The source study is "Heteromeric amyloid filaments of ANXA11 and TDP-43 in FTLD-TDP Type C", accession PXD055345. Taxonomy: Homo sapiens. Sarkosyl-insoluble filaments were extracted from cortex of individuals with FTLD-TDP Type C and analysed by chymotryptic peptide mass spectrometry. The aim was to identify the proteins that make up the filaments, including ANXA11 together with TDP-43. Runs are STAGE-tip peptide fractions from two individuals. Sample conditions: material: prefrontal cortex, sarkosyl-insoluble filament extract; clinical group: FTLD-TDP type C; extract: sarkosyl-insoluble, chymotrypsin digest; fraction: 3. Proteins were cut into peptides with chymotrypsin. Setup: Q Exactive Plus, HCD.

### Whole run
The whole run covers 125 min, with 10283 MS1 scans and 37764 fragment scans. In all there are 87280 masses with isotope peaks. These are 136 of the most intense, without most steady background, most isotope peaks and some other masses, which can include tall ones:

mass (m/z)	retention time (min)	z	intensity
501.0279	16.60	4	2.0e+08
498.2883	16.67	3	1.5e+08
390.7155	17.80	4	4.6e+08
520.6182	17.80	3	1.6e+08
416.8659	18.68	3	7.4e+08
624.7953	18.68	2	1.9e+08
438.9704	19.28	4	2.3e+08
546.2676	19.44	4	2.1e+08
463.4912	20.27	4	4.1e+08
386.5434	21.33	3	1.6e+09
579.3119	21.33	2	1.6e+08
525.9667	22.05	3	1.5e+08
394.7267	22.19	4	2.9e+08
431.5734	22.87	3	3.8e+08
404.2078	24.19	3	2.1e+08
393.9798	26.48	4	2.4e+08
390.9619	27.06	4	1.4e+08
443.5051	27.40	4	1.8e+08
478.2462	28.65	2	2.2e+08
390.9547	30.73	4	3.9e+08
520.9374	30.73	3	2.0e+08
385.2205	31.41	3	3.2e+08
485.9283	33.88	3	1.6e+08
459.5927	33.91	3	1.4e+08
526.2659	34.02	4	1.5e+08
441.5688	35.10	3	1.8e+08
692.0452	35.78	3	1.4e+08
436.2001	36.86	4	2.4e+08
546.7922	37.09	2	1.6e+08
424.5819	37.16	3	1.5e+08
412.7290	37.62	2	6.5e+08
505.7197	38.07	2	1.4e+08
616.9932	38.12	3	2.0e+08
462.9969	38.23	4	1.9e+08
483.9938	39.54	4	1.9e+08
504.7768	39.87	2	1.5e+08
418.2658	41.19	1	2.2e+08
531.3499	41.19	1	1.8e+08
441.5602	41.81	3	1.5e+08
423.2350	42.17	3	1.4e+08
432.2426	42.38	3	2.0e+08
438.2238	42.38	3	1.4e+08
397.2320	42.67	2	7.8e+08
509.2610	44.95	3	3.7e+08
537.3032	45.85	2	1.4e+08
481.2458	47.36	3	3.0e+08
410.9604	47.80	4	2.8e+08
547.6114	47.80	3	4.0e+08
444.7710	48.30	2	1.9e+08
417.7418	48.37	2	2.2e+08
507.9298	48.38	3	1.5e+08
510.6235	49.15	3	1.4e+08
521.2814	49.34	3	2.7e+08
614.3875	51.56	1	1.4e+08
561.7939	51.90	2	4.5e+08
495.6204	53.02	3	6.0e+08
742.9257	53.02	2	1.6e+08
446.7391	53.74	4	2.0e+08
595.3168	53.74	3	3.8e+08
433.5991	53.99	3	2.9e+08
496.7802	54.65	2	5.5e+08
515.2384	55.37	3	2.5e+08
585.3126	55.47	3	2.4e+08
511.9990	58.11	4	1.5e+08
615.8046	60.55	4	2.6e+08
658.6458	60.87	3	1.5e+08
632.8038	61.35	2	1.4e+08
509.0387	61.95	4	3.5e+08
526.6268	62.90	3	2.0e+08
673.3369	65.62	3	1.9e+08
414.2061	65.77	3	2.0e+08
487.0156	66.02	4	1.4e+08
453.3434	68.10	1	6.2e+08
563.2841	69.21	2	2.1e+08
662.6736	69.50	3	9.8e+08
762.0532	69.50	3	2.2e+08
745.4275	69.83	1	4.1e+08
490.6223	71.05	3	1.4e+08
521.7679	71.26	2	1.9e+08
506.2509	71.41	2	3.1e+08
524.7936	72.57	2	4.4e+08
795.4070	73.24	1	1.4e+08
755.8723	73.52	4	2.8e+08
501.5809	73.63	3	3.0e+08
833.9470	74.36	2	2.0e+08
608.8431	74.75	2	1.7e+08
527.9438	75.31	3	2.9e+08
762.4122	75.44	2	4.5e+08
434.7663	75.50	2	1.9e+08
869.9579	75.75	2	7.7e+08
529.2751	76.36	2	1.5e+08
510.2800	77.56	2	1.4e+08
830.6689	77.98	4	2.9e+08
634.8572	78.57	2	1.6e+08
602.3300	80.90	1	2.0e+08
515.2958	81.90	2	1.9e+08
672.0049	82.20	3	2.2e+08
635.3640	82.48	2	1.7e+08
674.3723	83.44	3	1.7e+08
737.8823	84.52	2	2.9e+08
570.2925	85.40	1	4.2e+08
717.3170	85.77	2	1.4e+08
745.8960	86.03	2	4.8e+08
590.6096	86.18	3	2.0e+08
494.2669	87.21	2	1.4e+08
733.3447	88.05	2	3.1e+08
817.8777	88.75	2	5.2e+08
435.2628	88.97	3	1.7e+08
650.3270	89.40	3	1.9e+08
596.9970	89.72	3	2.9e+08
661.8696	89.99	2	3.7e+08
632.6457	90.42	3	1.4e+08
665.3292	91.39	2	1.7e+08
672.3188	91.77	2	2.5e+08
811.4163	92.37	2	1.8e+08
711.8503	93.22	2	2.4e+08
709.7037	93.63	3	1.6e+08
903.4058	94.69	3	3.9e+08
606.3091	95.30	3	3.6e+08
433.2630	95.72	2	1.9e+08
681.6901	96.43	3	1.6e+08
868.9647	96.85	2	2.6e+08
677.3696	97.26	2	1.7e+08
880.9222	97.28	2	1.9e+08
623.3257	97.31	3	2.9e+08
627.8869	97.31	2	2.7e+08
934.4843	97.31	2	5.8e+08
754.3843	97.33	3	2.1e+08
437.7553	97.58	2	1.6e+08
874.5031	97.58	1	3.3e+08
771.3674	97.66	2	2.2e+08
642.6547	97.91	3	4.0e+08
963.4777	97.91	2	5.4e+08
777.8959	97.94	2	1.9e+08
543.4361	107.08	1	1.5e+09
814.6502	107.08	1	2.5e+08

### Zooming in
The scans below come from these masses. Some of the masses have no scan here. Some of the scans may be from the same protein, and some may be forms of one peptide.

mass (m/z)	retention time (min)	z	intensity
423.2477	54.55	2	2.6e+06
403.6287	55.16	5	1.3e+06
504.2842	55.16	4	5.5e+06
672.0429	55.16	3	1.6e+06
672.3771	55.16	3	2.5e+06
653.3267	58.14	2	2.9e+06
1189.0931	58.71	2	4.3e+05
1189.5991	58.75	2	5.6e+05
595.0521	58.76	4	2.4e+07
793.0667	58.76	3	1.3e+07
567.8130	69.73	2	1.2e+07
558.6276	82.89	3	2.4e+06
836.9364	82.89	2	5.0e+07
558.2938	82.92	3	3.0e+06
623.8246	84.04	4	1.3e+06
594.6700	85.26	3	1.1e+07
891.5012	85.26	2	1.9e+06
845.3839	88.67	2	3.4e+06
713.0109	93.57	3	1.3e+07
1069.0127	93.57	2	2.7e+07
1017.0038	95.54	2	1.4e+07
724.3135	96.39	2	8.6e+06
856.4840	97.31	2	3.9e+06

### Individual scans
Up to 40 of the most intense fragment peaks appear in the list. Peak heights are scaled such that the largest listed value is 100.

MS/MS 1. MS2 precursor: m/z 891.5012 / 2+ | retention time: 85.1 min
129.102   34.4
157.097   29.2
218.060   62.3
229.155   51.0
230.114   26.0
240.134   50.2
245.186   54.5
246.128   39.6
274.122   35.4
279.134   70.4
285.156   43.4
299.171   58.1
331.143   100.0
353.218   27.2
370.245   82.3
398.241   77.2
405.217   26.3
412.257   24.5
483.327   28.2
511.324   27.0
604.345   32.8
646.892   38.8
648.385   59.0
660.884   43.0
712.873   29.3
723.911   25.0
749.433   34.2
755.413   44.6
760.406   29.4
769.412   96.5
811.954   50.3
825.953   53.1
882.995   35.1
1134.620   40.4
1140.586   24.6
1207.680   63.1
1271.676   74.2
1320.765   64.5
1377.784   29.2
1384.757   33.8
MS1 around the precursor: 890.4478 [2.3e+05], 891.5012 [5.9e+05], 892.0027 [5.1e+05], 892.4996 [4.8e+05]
What it could be:
* VGAGIIHTKTTQIGC(cam)LL, 99%
Ions assigned: a2 (129.102); b2 (157.097); internal-GC(cam) (218.060); internal-TQ (230.114); y2 (245.186); internal-C(cam)L-CO (246.128); internal-C(cam)L (274.122); b4 (285.156); internal-QIG (299.171); internal-IGC(cam) (331.143); a5 (370.245); b5 (398.241); y3 (405.217); a6 (483.327); b6 (511.324); b12²⁺ (604.345); b7 (648.385); b13²⁺ (660.884); b8 (749.433); b15-H2O²⁺ (760.406); b15²⁺ (769.412); b16²⁺ (825.953); precursor-NH3²⁺ (882.995); y10 (1134.620); b12 (1207.680); y11 (1271.676); b13 (1320.765); b14 (1377.784); y12 (1384.757)

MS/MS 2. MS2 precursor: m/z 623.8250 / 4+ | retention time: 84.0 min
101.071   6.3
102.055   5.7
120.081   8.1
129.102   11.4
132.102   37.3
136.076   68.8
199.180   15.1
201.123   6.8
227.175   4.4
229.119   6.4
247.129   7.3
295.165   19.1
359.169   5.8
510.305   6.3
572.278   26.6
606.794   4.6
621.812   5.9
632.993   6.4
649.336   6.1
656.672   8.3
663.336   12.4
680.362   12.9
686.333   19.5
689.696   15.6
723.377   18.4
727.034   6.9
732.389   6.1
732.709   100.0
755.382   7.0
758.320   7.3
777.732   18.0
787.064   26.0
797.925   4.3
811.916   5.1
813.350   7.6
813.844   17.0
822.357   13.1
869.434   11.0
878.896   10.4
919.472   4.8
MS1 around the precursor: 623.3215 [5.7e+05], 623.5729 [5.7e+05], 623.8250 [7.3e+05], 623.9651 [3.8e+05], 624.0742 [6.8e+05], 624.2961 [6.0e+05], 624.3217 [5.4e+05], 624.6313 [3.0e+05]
What it could be:
* RSDSQLRNADVELQQRAVEYL via the M+2 peak, 90%
Ions assigned: immonium Q (101.071); immonium E (102.055); y1 (132.102); immonium Y (136.076); internal-VE-CO (201.123); internal-VE (229.119); y2 (295.165); b3 (359.169); b10²⁺ (572.278); b11²⁺ (621.812); b16³⁺ (632.993); b17³⁺ (656.672); b12²⁺ (686.333); b18³⁺ (689.696); b19³⁺ (732.709); b20³⁺ (787.064)

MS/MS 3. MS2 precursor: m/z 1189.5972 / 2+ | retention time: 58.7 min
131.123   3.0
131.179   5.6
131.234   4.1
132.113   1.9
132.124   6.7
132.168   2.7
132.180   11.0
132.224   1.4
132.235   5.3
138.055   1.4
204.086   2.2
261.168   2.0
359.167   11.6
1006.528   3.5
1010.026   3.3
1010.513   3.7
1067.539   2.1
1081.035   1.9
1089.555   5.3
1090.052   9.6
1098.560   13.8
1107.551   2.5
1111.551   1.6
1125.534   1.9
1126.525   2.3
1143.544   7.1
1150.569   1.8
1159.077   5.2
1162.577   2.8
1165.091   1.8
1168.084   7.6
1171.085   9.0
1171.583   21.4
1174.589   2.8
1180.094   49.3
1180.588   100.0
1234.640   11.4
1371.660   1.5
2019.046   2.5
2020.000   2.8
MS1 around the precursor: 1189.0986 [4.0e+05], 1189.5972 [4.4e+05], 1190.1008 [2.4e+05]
What it could be:
* RSDSQLRNADVELQQRAVEY via the M+1 peak, 90%
Ions assigned: b3 (359.167); y8 (1006.528); y17²⁺ (1010.026); b9-H2O (1010.513); y18²⁺ (1067.539); b19-H2O²⁺ (1089.555); b19-NH3²⁺ (1090.052); b19²⁺ (1098.560); b10-H2O (1125.534); b10-NH3 (1126.525); b10 (1143.544); precursor-H2O²⁺ (1180.094); precursor-NH3²⁺ (1180.588); y10 (1234.640); b12 (1371.660); y17 (2019.046)

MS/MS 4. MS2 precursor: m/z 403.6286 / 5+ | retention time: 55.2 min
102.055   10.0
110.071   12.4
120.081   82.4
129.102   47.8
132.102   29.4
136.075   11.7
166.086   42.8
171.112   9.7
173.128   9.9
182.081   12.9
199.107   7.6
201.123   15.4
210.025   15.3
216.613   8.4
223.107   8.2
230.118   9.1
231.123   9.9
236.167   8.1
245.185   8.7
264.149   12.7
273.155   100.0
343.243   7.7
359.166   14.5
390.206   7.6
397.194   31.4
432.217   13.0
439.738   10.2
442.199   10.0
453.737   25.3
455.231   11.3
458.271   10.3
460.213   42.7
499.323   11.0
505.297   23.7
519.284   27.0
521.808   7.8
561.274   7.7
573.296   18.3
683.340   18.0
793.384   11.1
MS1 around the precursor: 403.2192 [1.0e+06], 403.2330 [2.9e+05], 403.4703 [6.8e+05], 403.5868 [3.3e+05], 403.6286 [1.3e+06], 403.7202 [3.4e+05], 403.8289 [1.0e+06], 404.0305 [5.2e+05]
What it could be:
* KAKHPMDTEVTKAKIIGF, 60%
Ions assigned: immonium E (102.055); immonium H (110.071); immonium F (120.081); y1 (166.086); y2 (223.107); b8²⁺ (455.231)

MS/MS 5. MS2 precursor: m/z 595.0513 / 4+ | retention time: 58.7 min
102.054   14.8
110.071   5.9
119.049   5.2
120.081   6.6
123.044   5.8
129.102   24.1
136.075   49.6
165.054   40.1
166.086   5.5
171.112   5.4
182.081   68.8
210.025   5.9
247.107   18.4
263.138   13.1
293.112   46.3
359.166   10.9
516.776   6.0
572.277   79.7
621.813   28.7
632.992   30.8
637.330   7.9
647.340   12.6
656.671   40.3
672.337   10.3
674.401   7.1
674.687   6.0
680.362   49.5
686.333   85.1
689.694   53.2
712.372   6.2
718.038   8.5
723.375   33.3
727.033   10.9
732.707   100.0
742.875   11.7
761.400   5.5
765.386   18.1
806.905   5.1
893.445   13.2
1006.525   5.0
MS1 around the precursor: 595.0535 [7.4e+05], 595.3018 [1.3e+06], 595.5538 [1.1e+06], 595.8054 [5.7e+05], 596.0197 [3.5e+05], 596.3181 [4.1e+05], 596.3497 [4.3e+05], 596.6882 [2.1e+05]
What it could be:
* RSDSQLRNADVELQQRAVEY, 99%
Ions assigned: immonium E (102.054); immonium Y (136.075); internal-AV (171.112); y1 (182.081); y2-H2O (293.112); b3 (359.166); b10²⁺ (572.277); b11²⁺ (621.813); b16³⁺ (632.992); y5 (637.330); b17³⁺ (656.671); b12²⁺ (686.333); b18³⁺ (689.694); b19³⁺ (732.707); b13²⁺ (742.875); y6 (765.386); b14²⁺ (806.905); y7 (893.445); y8 (1006.525)

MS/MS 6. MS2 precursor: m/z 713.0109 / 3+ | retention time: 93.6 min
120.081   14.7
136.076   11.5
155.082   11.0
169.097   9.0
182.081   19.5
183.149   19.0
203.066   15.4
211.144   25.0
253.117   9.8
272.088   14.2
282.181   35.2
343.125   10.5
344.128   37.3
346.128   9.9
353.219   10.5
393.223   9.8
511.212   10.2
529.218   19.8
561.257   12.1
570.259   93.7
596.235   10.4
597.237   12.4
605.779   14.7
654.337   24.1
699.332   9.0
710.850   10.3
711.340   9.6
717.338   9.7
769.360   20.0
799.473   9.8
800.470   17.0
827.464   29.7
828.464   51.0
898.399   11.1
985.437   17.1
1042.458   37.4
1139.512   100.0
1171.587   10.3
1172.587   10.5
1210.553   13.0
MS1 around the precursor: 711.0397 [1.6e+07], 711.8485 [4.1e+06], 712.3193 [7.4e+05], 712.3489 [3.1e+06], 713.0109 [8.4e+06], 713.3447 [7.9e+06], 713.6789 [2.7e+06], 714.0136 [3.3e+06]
What it could be:
* SDSASVVAPLAPGSEDNFARF, 99%
Ions assigned: immonium F (120.081); internal-PG (155.082); internal-AP (169.097); internal-PL-CO (183.149); b2 (203.066); internal-PL (211.144); b3-H2O (272.088); internal-APL (282.181); b4-H2O (343.125); internal-APLA (353.219); y3 (393.223); b6-H2O (529.218); y10-H2O²⁺ (561.257); y10²⁺ (570.259); y11²⁺ (605.779); y5 (654.337); b8-H2O (699.332); y13²⁺ (710.850); b8 (717.338); y6 (769.360); y7 (898.399); y8 (985.437); y9 (1042.458); y10 (1139.512); y11 (1210.553)

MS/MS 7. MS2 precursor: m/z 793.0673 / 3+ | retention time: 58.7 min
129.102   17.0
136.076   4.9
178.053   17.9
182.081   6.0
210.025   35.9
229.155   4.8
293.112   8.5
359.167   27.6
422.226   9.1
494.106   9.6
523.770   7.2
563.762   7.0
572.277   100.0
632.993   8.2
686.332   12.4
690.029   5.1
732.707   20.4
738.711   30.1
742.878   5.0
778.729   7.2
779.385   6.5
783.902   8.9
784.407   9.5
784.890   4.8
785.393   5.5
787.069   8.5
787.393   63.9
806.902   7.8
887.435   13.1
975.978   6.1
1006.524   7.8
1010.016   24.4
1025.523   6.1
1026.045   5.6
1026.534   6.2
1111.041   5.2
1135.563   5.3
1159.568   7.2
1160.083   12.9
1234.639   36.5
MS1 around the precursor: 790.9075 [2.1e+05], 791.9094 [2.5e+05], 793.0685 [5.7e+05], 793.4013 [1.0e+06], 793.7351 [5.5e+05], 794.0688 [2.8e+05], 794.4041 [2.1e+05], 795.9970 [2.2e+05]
The same neutral mass as scan 5, in a different charge state and at about the same time. Shared peaks include that scan's b3, b10²⁺, b12²⁺, b13²⁺, b14²⁺, y1 and y8.
What it could be:
* RSDSQLRNADVELQQRAVEY, 90%
Ions assigned: immonium Y (136.076); y1 (182.081); y2-H2O (293.112); b3 (359.167); b7²⁺ (422.226); b10-NH3²⁺ (563.762); b10²⁺ (572.277); b12²⁺ (686.332); b13²⁺ (742.878); precursor-H2O³⁺ (787.069); precursor-NH3³⁺ (787.393); b14²⁺ (806.902); b17-NH3²⁺ (975.978); y8 (1006.524); y17²⁺ (1010.016); b18-NH3²⁺ (1025.523); y19²⁺ (1111.041); y9 (1135.563); y10 (1234.639)

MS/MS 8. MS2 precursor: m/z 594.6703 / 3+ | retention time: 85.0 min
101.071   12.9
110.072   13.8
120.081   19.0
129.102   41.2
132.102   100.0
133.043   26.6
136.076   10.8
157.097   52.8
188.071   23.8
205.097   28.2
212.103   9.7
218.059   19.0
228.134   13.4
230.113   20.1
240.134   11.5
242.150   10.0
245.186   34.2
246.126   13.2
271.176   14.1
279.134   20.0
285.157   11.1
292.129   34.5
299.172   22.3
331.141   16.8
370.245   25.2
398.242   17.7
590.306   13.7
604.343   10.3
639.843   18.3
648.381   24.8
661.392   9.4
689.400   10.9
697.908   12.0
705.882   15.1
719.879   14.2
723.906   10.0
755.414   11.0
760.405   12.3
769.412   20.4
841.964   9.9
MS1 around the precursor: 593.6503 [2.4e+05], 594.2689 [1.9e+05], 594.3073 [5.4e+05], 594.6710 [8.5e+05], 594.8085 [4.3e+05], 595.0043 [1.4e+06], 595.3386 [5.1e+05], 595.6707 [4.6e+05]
The same neutral mass as scan 1, in a different charge state and at about the same time. The peaks in common include scan 1's b2, b4, b5, b7, b12²⁺, b15²⁺ and y2.
What it could be:
* VGAGIIHTKTTQIGC(cam)LL, 99%
Ions assigned: immonium Q (101.071); immonium H (110.072); a2 (129.102); y1 (132.102); immonium C(cam) (133.043); b2 (157.097); internal-TQ-H2O (212.103); internal-GC(cam) (218.059); b3 (228.134); internal-TQ (230.113); internal-QI (242.150); y2 (245.186); b4 (285.157); internal-QIG (299.172); internal-IGC(cam) (331.141); a5 (370.245); b5 (398.242); b12²⁺ (604.343); b7 (648.381); b14²⁺ (689.400); b15-H2O²⁺ (760.405); b15²⁺ (769.412); y16²⁺ (841.964)

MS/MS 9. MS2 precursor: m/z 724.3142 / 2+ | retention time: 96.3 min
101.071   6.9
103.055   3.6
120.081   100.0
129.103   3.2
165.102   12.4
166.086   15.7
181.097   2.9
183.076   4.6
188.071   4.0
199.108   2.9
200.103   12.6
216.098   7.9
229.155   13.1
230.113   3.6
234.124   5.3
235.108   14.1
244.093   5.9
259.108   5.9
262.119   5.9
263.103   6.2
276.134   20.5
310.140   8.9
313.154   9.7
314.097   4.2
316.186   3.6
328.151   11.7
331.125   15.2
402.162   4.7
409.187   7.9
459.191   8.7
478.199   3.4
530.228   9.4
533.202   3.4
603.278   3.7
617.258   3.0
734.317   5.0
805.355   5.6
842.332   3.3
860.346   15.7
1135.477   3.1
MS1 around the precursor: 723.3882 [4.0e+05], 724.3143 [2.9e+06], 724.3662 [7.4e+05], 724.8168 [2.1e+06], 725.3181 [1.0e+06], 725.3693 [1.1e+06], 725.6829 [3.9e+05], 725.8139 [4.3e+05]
What it could be:
* FQPTEMASQDFF, 99%
Ions assigned: immonium Q (101.071); immonium F (120.081); y1 (166.086); internal-PT-H2O (181.097); internal-PT (199.108); internal-SQ (216.098); internal-DF-CO (235.108); internal-QD (244.093); b2-NH3 (259.108); internal-DF (263.103); b2 (276.134); internal-PTE-H2O (310.140); y2 (313.154); internal-PTE (328.151); internal-SQD (331.125); internal-ASQD (402.162); internal-PTEM (459.191); internal-PTEMA (530.228); b5 (603.278); internal-PTEMAS (617.258); b6 (734.317); b7 (805.355); b10 (1135.477)

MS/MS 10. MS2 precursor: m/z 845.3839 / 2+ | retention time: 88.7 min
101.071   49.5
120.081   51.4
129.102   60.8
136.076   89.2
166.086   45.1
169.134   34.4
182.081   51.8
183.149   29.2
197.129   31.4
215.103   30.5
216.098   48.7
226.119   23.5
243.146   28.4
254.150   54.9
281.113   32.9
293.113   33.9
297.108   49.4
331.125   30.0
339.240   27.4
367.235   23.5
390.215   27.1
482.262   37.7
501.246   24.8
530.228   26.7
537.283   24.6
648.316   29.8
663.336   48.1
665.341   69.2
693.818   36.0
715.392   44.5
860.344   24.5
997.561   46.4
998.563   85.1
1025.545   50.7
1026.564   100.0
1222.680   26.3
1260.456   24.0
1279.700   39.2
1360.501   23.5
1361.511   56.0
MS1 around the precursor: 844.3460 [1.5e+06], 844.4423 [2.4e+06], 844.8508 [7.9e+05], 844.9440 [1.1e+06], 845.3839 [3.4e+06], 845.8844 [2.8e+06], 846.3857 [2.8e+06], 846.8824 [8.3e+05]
What it could be:
* NKFFQPTEMASQDF, 65%
* NKFFQPTEM(ox)AAQDF, 20%
Different peptides fit this precursor.
Ions assigned (best match): immonium Q (101.071); immonium F (120.081); y1 (166.086); b2-NH3 (226.119); b2 (243.146); y2 (281.113); b3 (390.215); b4 (537.283); b5-NH3 (648.316); b5 (665.341)

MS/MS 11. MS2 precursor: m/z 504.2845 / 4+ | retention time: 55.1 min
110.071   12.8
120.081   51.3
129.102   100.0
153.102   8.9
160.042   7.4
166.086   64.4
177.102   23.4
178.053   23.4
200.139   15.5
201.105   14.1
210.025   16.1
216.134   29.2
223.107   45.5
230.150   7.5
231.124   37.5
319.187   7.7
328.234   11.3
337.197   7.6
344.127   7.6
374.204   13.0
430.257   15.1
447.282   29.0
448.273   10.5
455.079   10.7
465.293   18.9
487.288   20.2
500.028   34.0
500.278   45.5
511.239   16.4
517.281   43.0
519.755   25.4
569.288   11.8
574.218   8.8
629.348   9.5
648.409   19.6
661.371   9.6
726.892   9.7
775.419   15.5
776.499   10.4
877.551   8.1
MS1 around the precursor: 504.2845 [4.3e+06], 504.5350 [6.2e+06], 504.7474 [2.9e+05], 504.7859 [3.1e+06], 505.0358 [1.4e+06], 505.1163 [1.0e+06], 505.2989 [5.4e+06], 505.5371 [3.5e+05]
What it could be:
* KAKHPMDTEVTKAKIIGF, 99%
Ions assigned: immonium H (110.071); immonium F (120.081); y1 (166.086); b2 (200.139); y2 (223.107); internal-TK (230.150); b3 (328.234); internal-AKH (337.197); internal-PMD (344.127); b4-H2O (447.282); b4 (465.293); precursor-NH3⁴⁺ (500.028); precursor-NH3⁴⁺ isotope (500.278); b9-NH3²⁺ (511.239); y14³⁺ (517.281); b9²⁺ (519.755); b10²⁺ (569.288); internal-PMDTE (574.218); y17³⁺ (629.348); y6 (648.409); y12²⁺ (661.371); y13²⁺ (726.892); y14²⁺ (775.419); y7 (776.499); y8 (877.551)

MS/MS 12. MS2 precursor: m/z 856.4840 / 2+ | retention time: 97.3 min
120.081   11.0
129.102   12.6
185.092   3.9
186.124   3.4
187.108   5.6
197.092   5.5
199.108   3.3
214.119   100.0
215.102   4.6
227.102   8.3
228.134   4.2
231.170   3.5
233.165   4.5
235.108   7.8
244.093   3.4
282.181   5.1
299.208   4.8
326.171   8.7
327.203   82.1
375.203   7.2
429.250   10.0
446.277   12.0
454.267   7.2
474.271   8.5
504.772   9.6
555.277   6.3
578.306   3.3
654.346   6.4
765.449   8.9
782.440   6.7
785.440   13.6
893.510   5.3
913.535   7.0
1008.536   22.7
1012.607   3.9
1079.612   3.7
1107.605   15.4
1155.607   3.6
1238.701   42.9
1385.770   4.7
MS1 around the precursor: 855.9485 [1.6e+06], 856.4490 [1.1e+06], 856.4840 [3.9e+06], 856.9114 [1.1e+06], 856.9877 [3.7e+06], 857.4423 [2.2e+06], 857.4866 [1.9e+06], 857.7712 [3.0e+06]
What it could be:
* VNLFPEVKPTIQDVL, 99%
Ions assigned: immonium F (120.081); a2 (186.124); internal-DV-CO (187.108); b2-NH3 (197.092); internal-PT (199.108); b2 (214.119); internal-DV (215.102); internal-PE (227.102); internal-NL (228.134); y2 (231.170); internal-QD (244.093); a3 (299.208); internal-PEV (326.171); b3 (327.203); internal-NLF (375.203); a4 (446.277); internal-PEVK (454.267); b4 (474.271); internal-PTIQD (555.277); internal-PTIQDV (654.346); y7 (785.440); y8 (913.535); y9 (1012.607); y12 (1385.770)

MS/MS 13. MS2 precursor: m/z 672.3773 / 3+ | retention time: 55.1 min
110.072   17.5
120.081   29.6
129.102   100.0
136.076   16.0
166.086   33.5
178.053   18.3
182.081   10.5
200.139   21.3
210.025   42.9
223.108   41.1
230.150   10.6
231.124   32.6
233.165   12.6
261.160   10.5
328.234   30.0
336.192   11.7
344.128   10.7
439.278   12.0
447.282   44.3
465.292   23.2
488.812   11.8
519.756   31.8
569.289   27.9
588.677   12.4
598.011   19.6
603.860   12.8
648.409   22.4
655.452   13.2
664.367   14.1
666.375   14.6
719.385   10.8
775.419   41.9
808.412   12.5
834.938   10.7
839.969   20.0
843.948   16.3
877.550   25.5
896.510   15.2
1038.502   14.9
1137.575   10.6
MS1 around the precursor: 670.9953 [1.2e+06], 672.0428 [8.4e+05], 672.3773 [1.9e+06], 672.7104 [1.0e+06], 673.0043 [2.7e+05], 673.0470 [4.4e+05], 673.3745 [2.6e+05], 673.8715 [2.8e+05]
What it could be:
* KAKHPMDTEVTKAKIIGF via the M+1 peak, 99%
Ions assigned: immonium H (110.072); immonium F (120.081); y1 (166.086); b2 (200.139); y2 (223.108); internal-TK (230.150); b3 (328.234); y3 (336.192); internal-PMD (344.128); y8²⁺ (439.278); b4-H2O (447.282); b4 (465.292); y9²⁺ (488.812); b9²⁺ (519.756); b10²⁺ (569.289); y11²⁺ (603.860); y6 (648.409); b13²⁺ (719.385); y14²⁺ (775.419); b7 (808.412); y15-H2O²⁺ (834.938); b15²⁺ (839.969); y15²⁺ (843.948); y8 (877.550); b16²⁺ (896.510); b9 (1038.502); b10 (1137.575)

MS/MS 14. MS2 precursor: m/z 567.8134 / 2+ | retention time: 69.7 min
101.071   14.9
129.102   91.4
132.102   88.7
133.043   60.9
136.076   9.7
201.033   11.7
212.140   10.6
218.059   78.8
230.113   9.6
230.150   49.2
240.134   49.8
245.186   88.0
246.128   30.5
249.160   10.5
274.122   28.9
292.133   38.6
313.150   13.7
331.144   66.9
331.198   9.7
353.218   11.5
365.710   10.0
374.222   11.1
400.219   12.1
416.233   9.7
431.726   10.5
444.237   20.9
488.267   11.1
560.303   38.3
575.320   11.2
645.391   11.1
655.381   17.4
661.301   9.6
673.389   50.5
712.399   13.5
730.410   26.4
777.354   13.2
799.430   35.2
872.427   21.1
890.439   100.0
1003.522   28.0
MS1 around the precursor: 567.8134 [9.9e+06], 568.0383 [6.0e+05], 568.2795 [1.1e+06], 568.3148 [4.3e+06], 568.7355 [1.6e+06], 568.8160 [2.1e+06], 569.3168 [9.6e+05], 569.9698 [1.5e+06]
Relative to scan 1, the neutral mass is about 647.38 Da lighter. Recurring here: that scan's y2. Moved by the same mass: scan 1's b12 to 560.303 (b5 here), b13 to 673.389 (b6 here), b14 to 730.410 (b7 here).
What it could be:
* TKTTQIGC(cam)LL, 99%
Ions assigned: immonium Q (101.071); y1 (132.102); immonium C(cam) (133.043); b2-H2O (212.140); internal-GC(cam) (218.059); internal-TQ (230.113); b2 (230.150); y2 (245.186); internal-C(cam)L-CO (246.128); internal-C(cam)L (274.122); internal-IGC(cam) (331.144); b3 (331.198); b7²⁺ (365.710); internal-TQIG (400.219); b5 (560.303); y5 (575.320); a6 (645.391); b6-H2O (655.381); b6 (673.389); b7-H2O (712.399); b7 (730.410); b8-H2O (872.427); b8 (890.439); b9 (1003.522)

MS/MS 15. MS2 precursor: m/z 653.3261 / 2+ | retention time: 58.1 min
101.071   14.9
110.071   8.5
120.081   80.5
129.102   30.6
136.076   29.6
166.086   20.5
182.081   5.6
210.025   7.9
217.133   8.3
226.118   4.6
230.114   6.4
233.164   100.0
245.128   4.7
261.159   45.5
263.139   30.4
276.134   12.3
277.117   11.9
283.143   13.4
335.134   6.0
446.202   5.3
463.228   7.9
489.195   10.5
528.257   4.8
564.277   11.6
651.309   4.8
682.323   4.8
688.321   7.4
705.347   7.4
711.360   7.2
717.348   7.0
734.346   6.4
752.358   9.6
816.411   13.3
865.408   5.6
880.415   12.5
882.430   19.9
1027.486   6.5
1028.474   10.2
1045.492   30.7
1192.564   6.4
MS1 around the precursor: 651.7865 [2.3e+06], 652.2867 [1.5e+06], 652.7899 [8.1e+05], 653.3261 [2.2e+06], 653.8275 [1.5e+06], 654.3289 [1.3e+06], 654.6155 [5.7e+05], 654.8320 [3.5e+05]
What it could be:
* IFYGNKTSTQF, 99%
Ions assigned: immonium Q (101.071); immonium F (120.081); immonium Y (136.076); y1 (166.086); internal-TQ (230.114); a2 (233.164); b2 (261.159); y2-H2O (276.134); y2-NH3 (277.117); internal-YGN (335.134); b4-H2O (463.228); y6 (711.360); y8-NH3 (865.408); y8 (882.430); y9-H2O (1027.486); y9-NH3 (1028.474); y9 (1045.492); y10 (1192.564)

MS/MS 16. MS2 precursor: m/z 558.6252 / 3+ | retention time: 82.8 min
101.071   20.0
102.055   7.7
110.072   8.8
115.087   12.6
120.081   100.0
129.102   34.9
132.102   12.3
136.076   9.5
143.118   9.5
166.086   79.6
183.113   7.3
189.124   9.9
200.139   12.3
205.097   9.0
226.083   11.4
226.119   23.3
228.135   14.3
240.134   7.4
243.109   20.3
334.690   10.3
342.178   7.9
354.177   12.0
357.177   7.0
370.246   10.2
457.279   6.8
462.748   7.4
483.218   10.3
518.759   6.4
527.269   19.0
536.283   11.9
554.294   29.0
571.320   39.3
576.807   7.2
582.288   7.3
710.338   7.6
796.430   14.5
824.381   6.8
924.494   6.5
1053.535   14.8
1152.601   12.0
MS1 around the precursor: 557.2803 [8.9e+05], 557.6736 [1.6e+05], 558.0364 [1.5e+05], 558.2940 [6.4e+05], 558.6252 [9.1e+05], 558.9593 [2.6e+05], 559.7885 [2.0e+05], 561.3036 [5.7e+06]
What it could be:
* KQLSNPQQEVQNIF via the M+1 peak, 85%
* KQLSNPQQEVQN(deam)IF, 15%
The 1 Da shift has two readings: isotope or deamidation.
Ions assigned (best match): immonium Q (101.071); immonium E (102.055); b2-H2O²⁺ (120.081); y1 (166.086); internal-VQ-CO (200.139); internal-PQ (226.119); internal-VQ (228.135); b2-NH3 (240.134); internal-QN (243.109); b6²⁺ (334.690); internal-VQN (342.178); internal-PQQ (354.177); internal-QEV (357.177); b3 (370.246); b4 (457.279); b8²⁺ (462.748); internal-PQQE (483.218); b9-NH3²⁺ (518.759); b9²⁺ (527.269); b5-NH3 (554.294); b5 (571.320); b10²⁺ (576.807); internal-PQQEV (582.288); b7 (796.430); b8 (924.494); b9 (1053.535); b10 (1152.601)

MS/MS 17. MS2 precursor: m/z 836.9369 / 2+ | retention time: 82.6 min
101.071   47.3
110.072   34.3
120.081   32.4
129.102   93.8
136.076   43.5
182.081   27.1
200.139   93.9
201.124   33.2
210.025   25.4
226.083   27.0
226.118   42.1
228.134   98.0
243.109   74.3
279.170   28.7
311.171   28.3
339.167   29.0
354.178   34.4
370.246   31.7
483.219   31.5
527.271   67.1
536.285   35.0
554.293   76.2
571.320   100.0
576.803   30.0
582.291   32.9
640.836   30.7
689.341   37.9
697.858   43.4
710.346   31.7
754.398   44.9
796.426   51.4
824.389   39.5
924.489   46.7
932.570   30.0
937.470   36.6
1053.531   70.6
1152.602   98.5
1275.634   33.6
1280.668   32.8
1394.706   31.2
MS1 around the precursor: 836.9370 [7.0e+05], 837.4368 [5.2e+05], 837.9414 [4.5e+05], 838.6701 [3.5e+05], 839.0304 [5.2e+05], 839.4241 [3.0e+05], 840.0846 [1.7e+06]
What it could be:
* KQLSNPQQEVQNIF, 99%
Ions assigned: immonium Q (101.071); immonium F (120.081); internal-VQ-CO (200.139); internal-LS (201.124); internal-PQ (226.118); internal-VQ (228.134); internal-QN (243.109); y2 (279.170); internal-PQQ (354.178); b3 (370.246); internal-PQQE (483.219); b9²⁺ (527.271); b5-NH3 (554.293); b5 (571.320); b10²⁺ (576.803); internal-PQQEV (582.291); b11²⁺ (640.836); b12-NH3²⁺ (689.341); b12²⁺ (697.858); internal-PQQEVQ (710.346); b13²⁺ (754.398); b7 (796.426); b8 (924.489); b9 (1053.531); b10 (1152.602); b11 (1280.668); b12 (1394.706)

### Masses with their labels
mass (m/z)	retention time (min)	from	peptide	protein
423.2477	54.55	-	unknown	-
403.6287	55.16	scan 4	KAKHPMDTEVTKAKIIGF (uncertain)	AP2A2, if the peptide is right
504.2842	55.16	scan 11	KAKHPMDTEVTKAKIIGF	AP2A2
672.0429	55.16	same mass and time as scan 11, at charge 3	KAKHPMDTEVTKAKIIGF	AP2A2
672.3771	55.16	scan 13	KAKHPMDTEVTKAKIIGF via the M+1 peak	AP2A2
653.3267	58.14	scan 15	IFYGNKTSTQF	AP2A2
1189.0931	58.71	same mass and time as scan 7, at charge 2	RSDSQLRNADVELQQRAVEY	AP2A2
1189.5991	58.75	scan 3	RSDSQLRNADVELQQRAVEY via the M+1 peak	AP2A2
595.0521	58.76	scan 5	RSDSQLRNADVELQQRAVEY	AP2A2
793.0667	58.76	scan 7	RSDSQLRNADVELQQRAVEY	AP2A2
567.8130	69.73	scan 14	TKTTQIGC(cam)LL	AP2A2
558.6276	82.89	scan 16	KQLSNPQQEVQNIF via the M+1 peak	AP2A2
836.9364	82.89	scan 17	KQLSNPQQEVQNIF	AP2A2
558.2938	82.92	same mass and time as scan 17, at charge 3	KQLSNPQQEVQNIF	AP2A2
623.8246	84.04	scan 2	RSDSQLRNADVELQQRAVEYL via the M+2 peak	AP2A2
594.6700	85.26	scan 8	VGAGIIHTKTTQIGC(cam)LL	AP2A2
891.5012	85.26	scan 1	VGAGIIHTKTTQIGC(cam)LL	AP2A2
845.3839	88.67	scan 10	NKFFQPTEMASQDF (uncertain)	AP2A2, if the peptide is right
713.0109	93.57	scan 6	SDSASVVAPLAPGSEDNFARF	AP2A2
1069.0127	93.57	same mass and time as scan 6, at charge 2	SDSASVVAPLAPGSEDNFARF	AP2A2
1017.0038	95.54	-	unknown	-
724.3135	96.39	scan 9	FQPTEMASQDFF	AP2A2
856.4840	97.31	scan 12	VNLFPEVKPTIQDVL	AP2A2

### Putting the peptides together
- Scans 1, 2, 3, 5, 6, 7, 8, 9, 11, 12, 13, 14, 15, 16 and 17: 10 peptides of AP-2 complex subunit alpha-2 (AP2A2, O94973). These scans cover residues 548-583, 689-709, 740-750, 827-838, 842-873 and 889-905 of its 939 residues. Scans 4 and 10 may belong here too.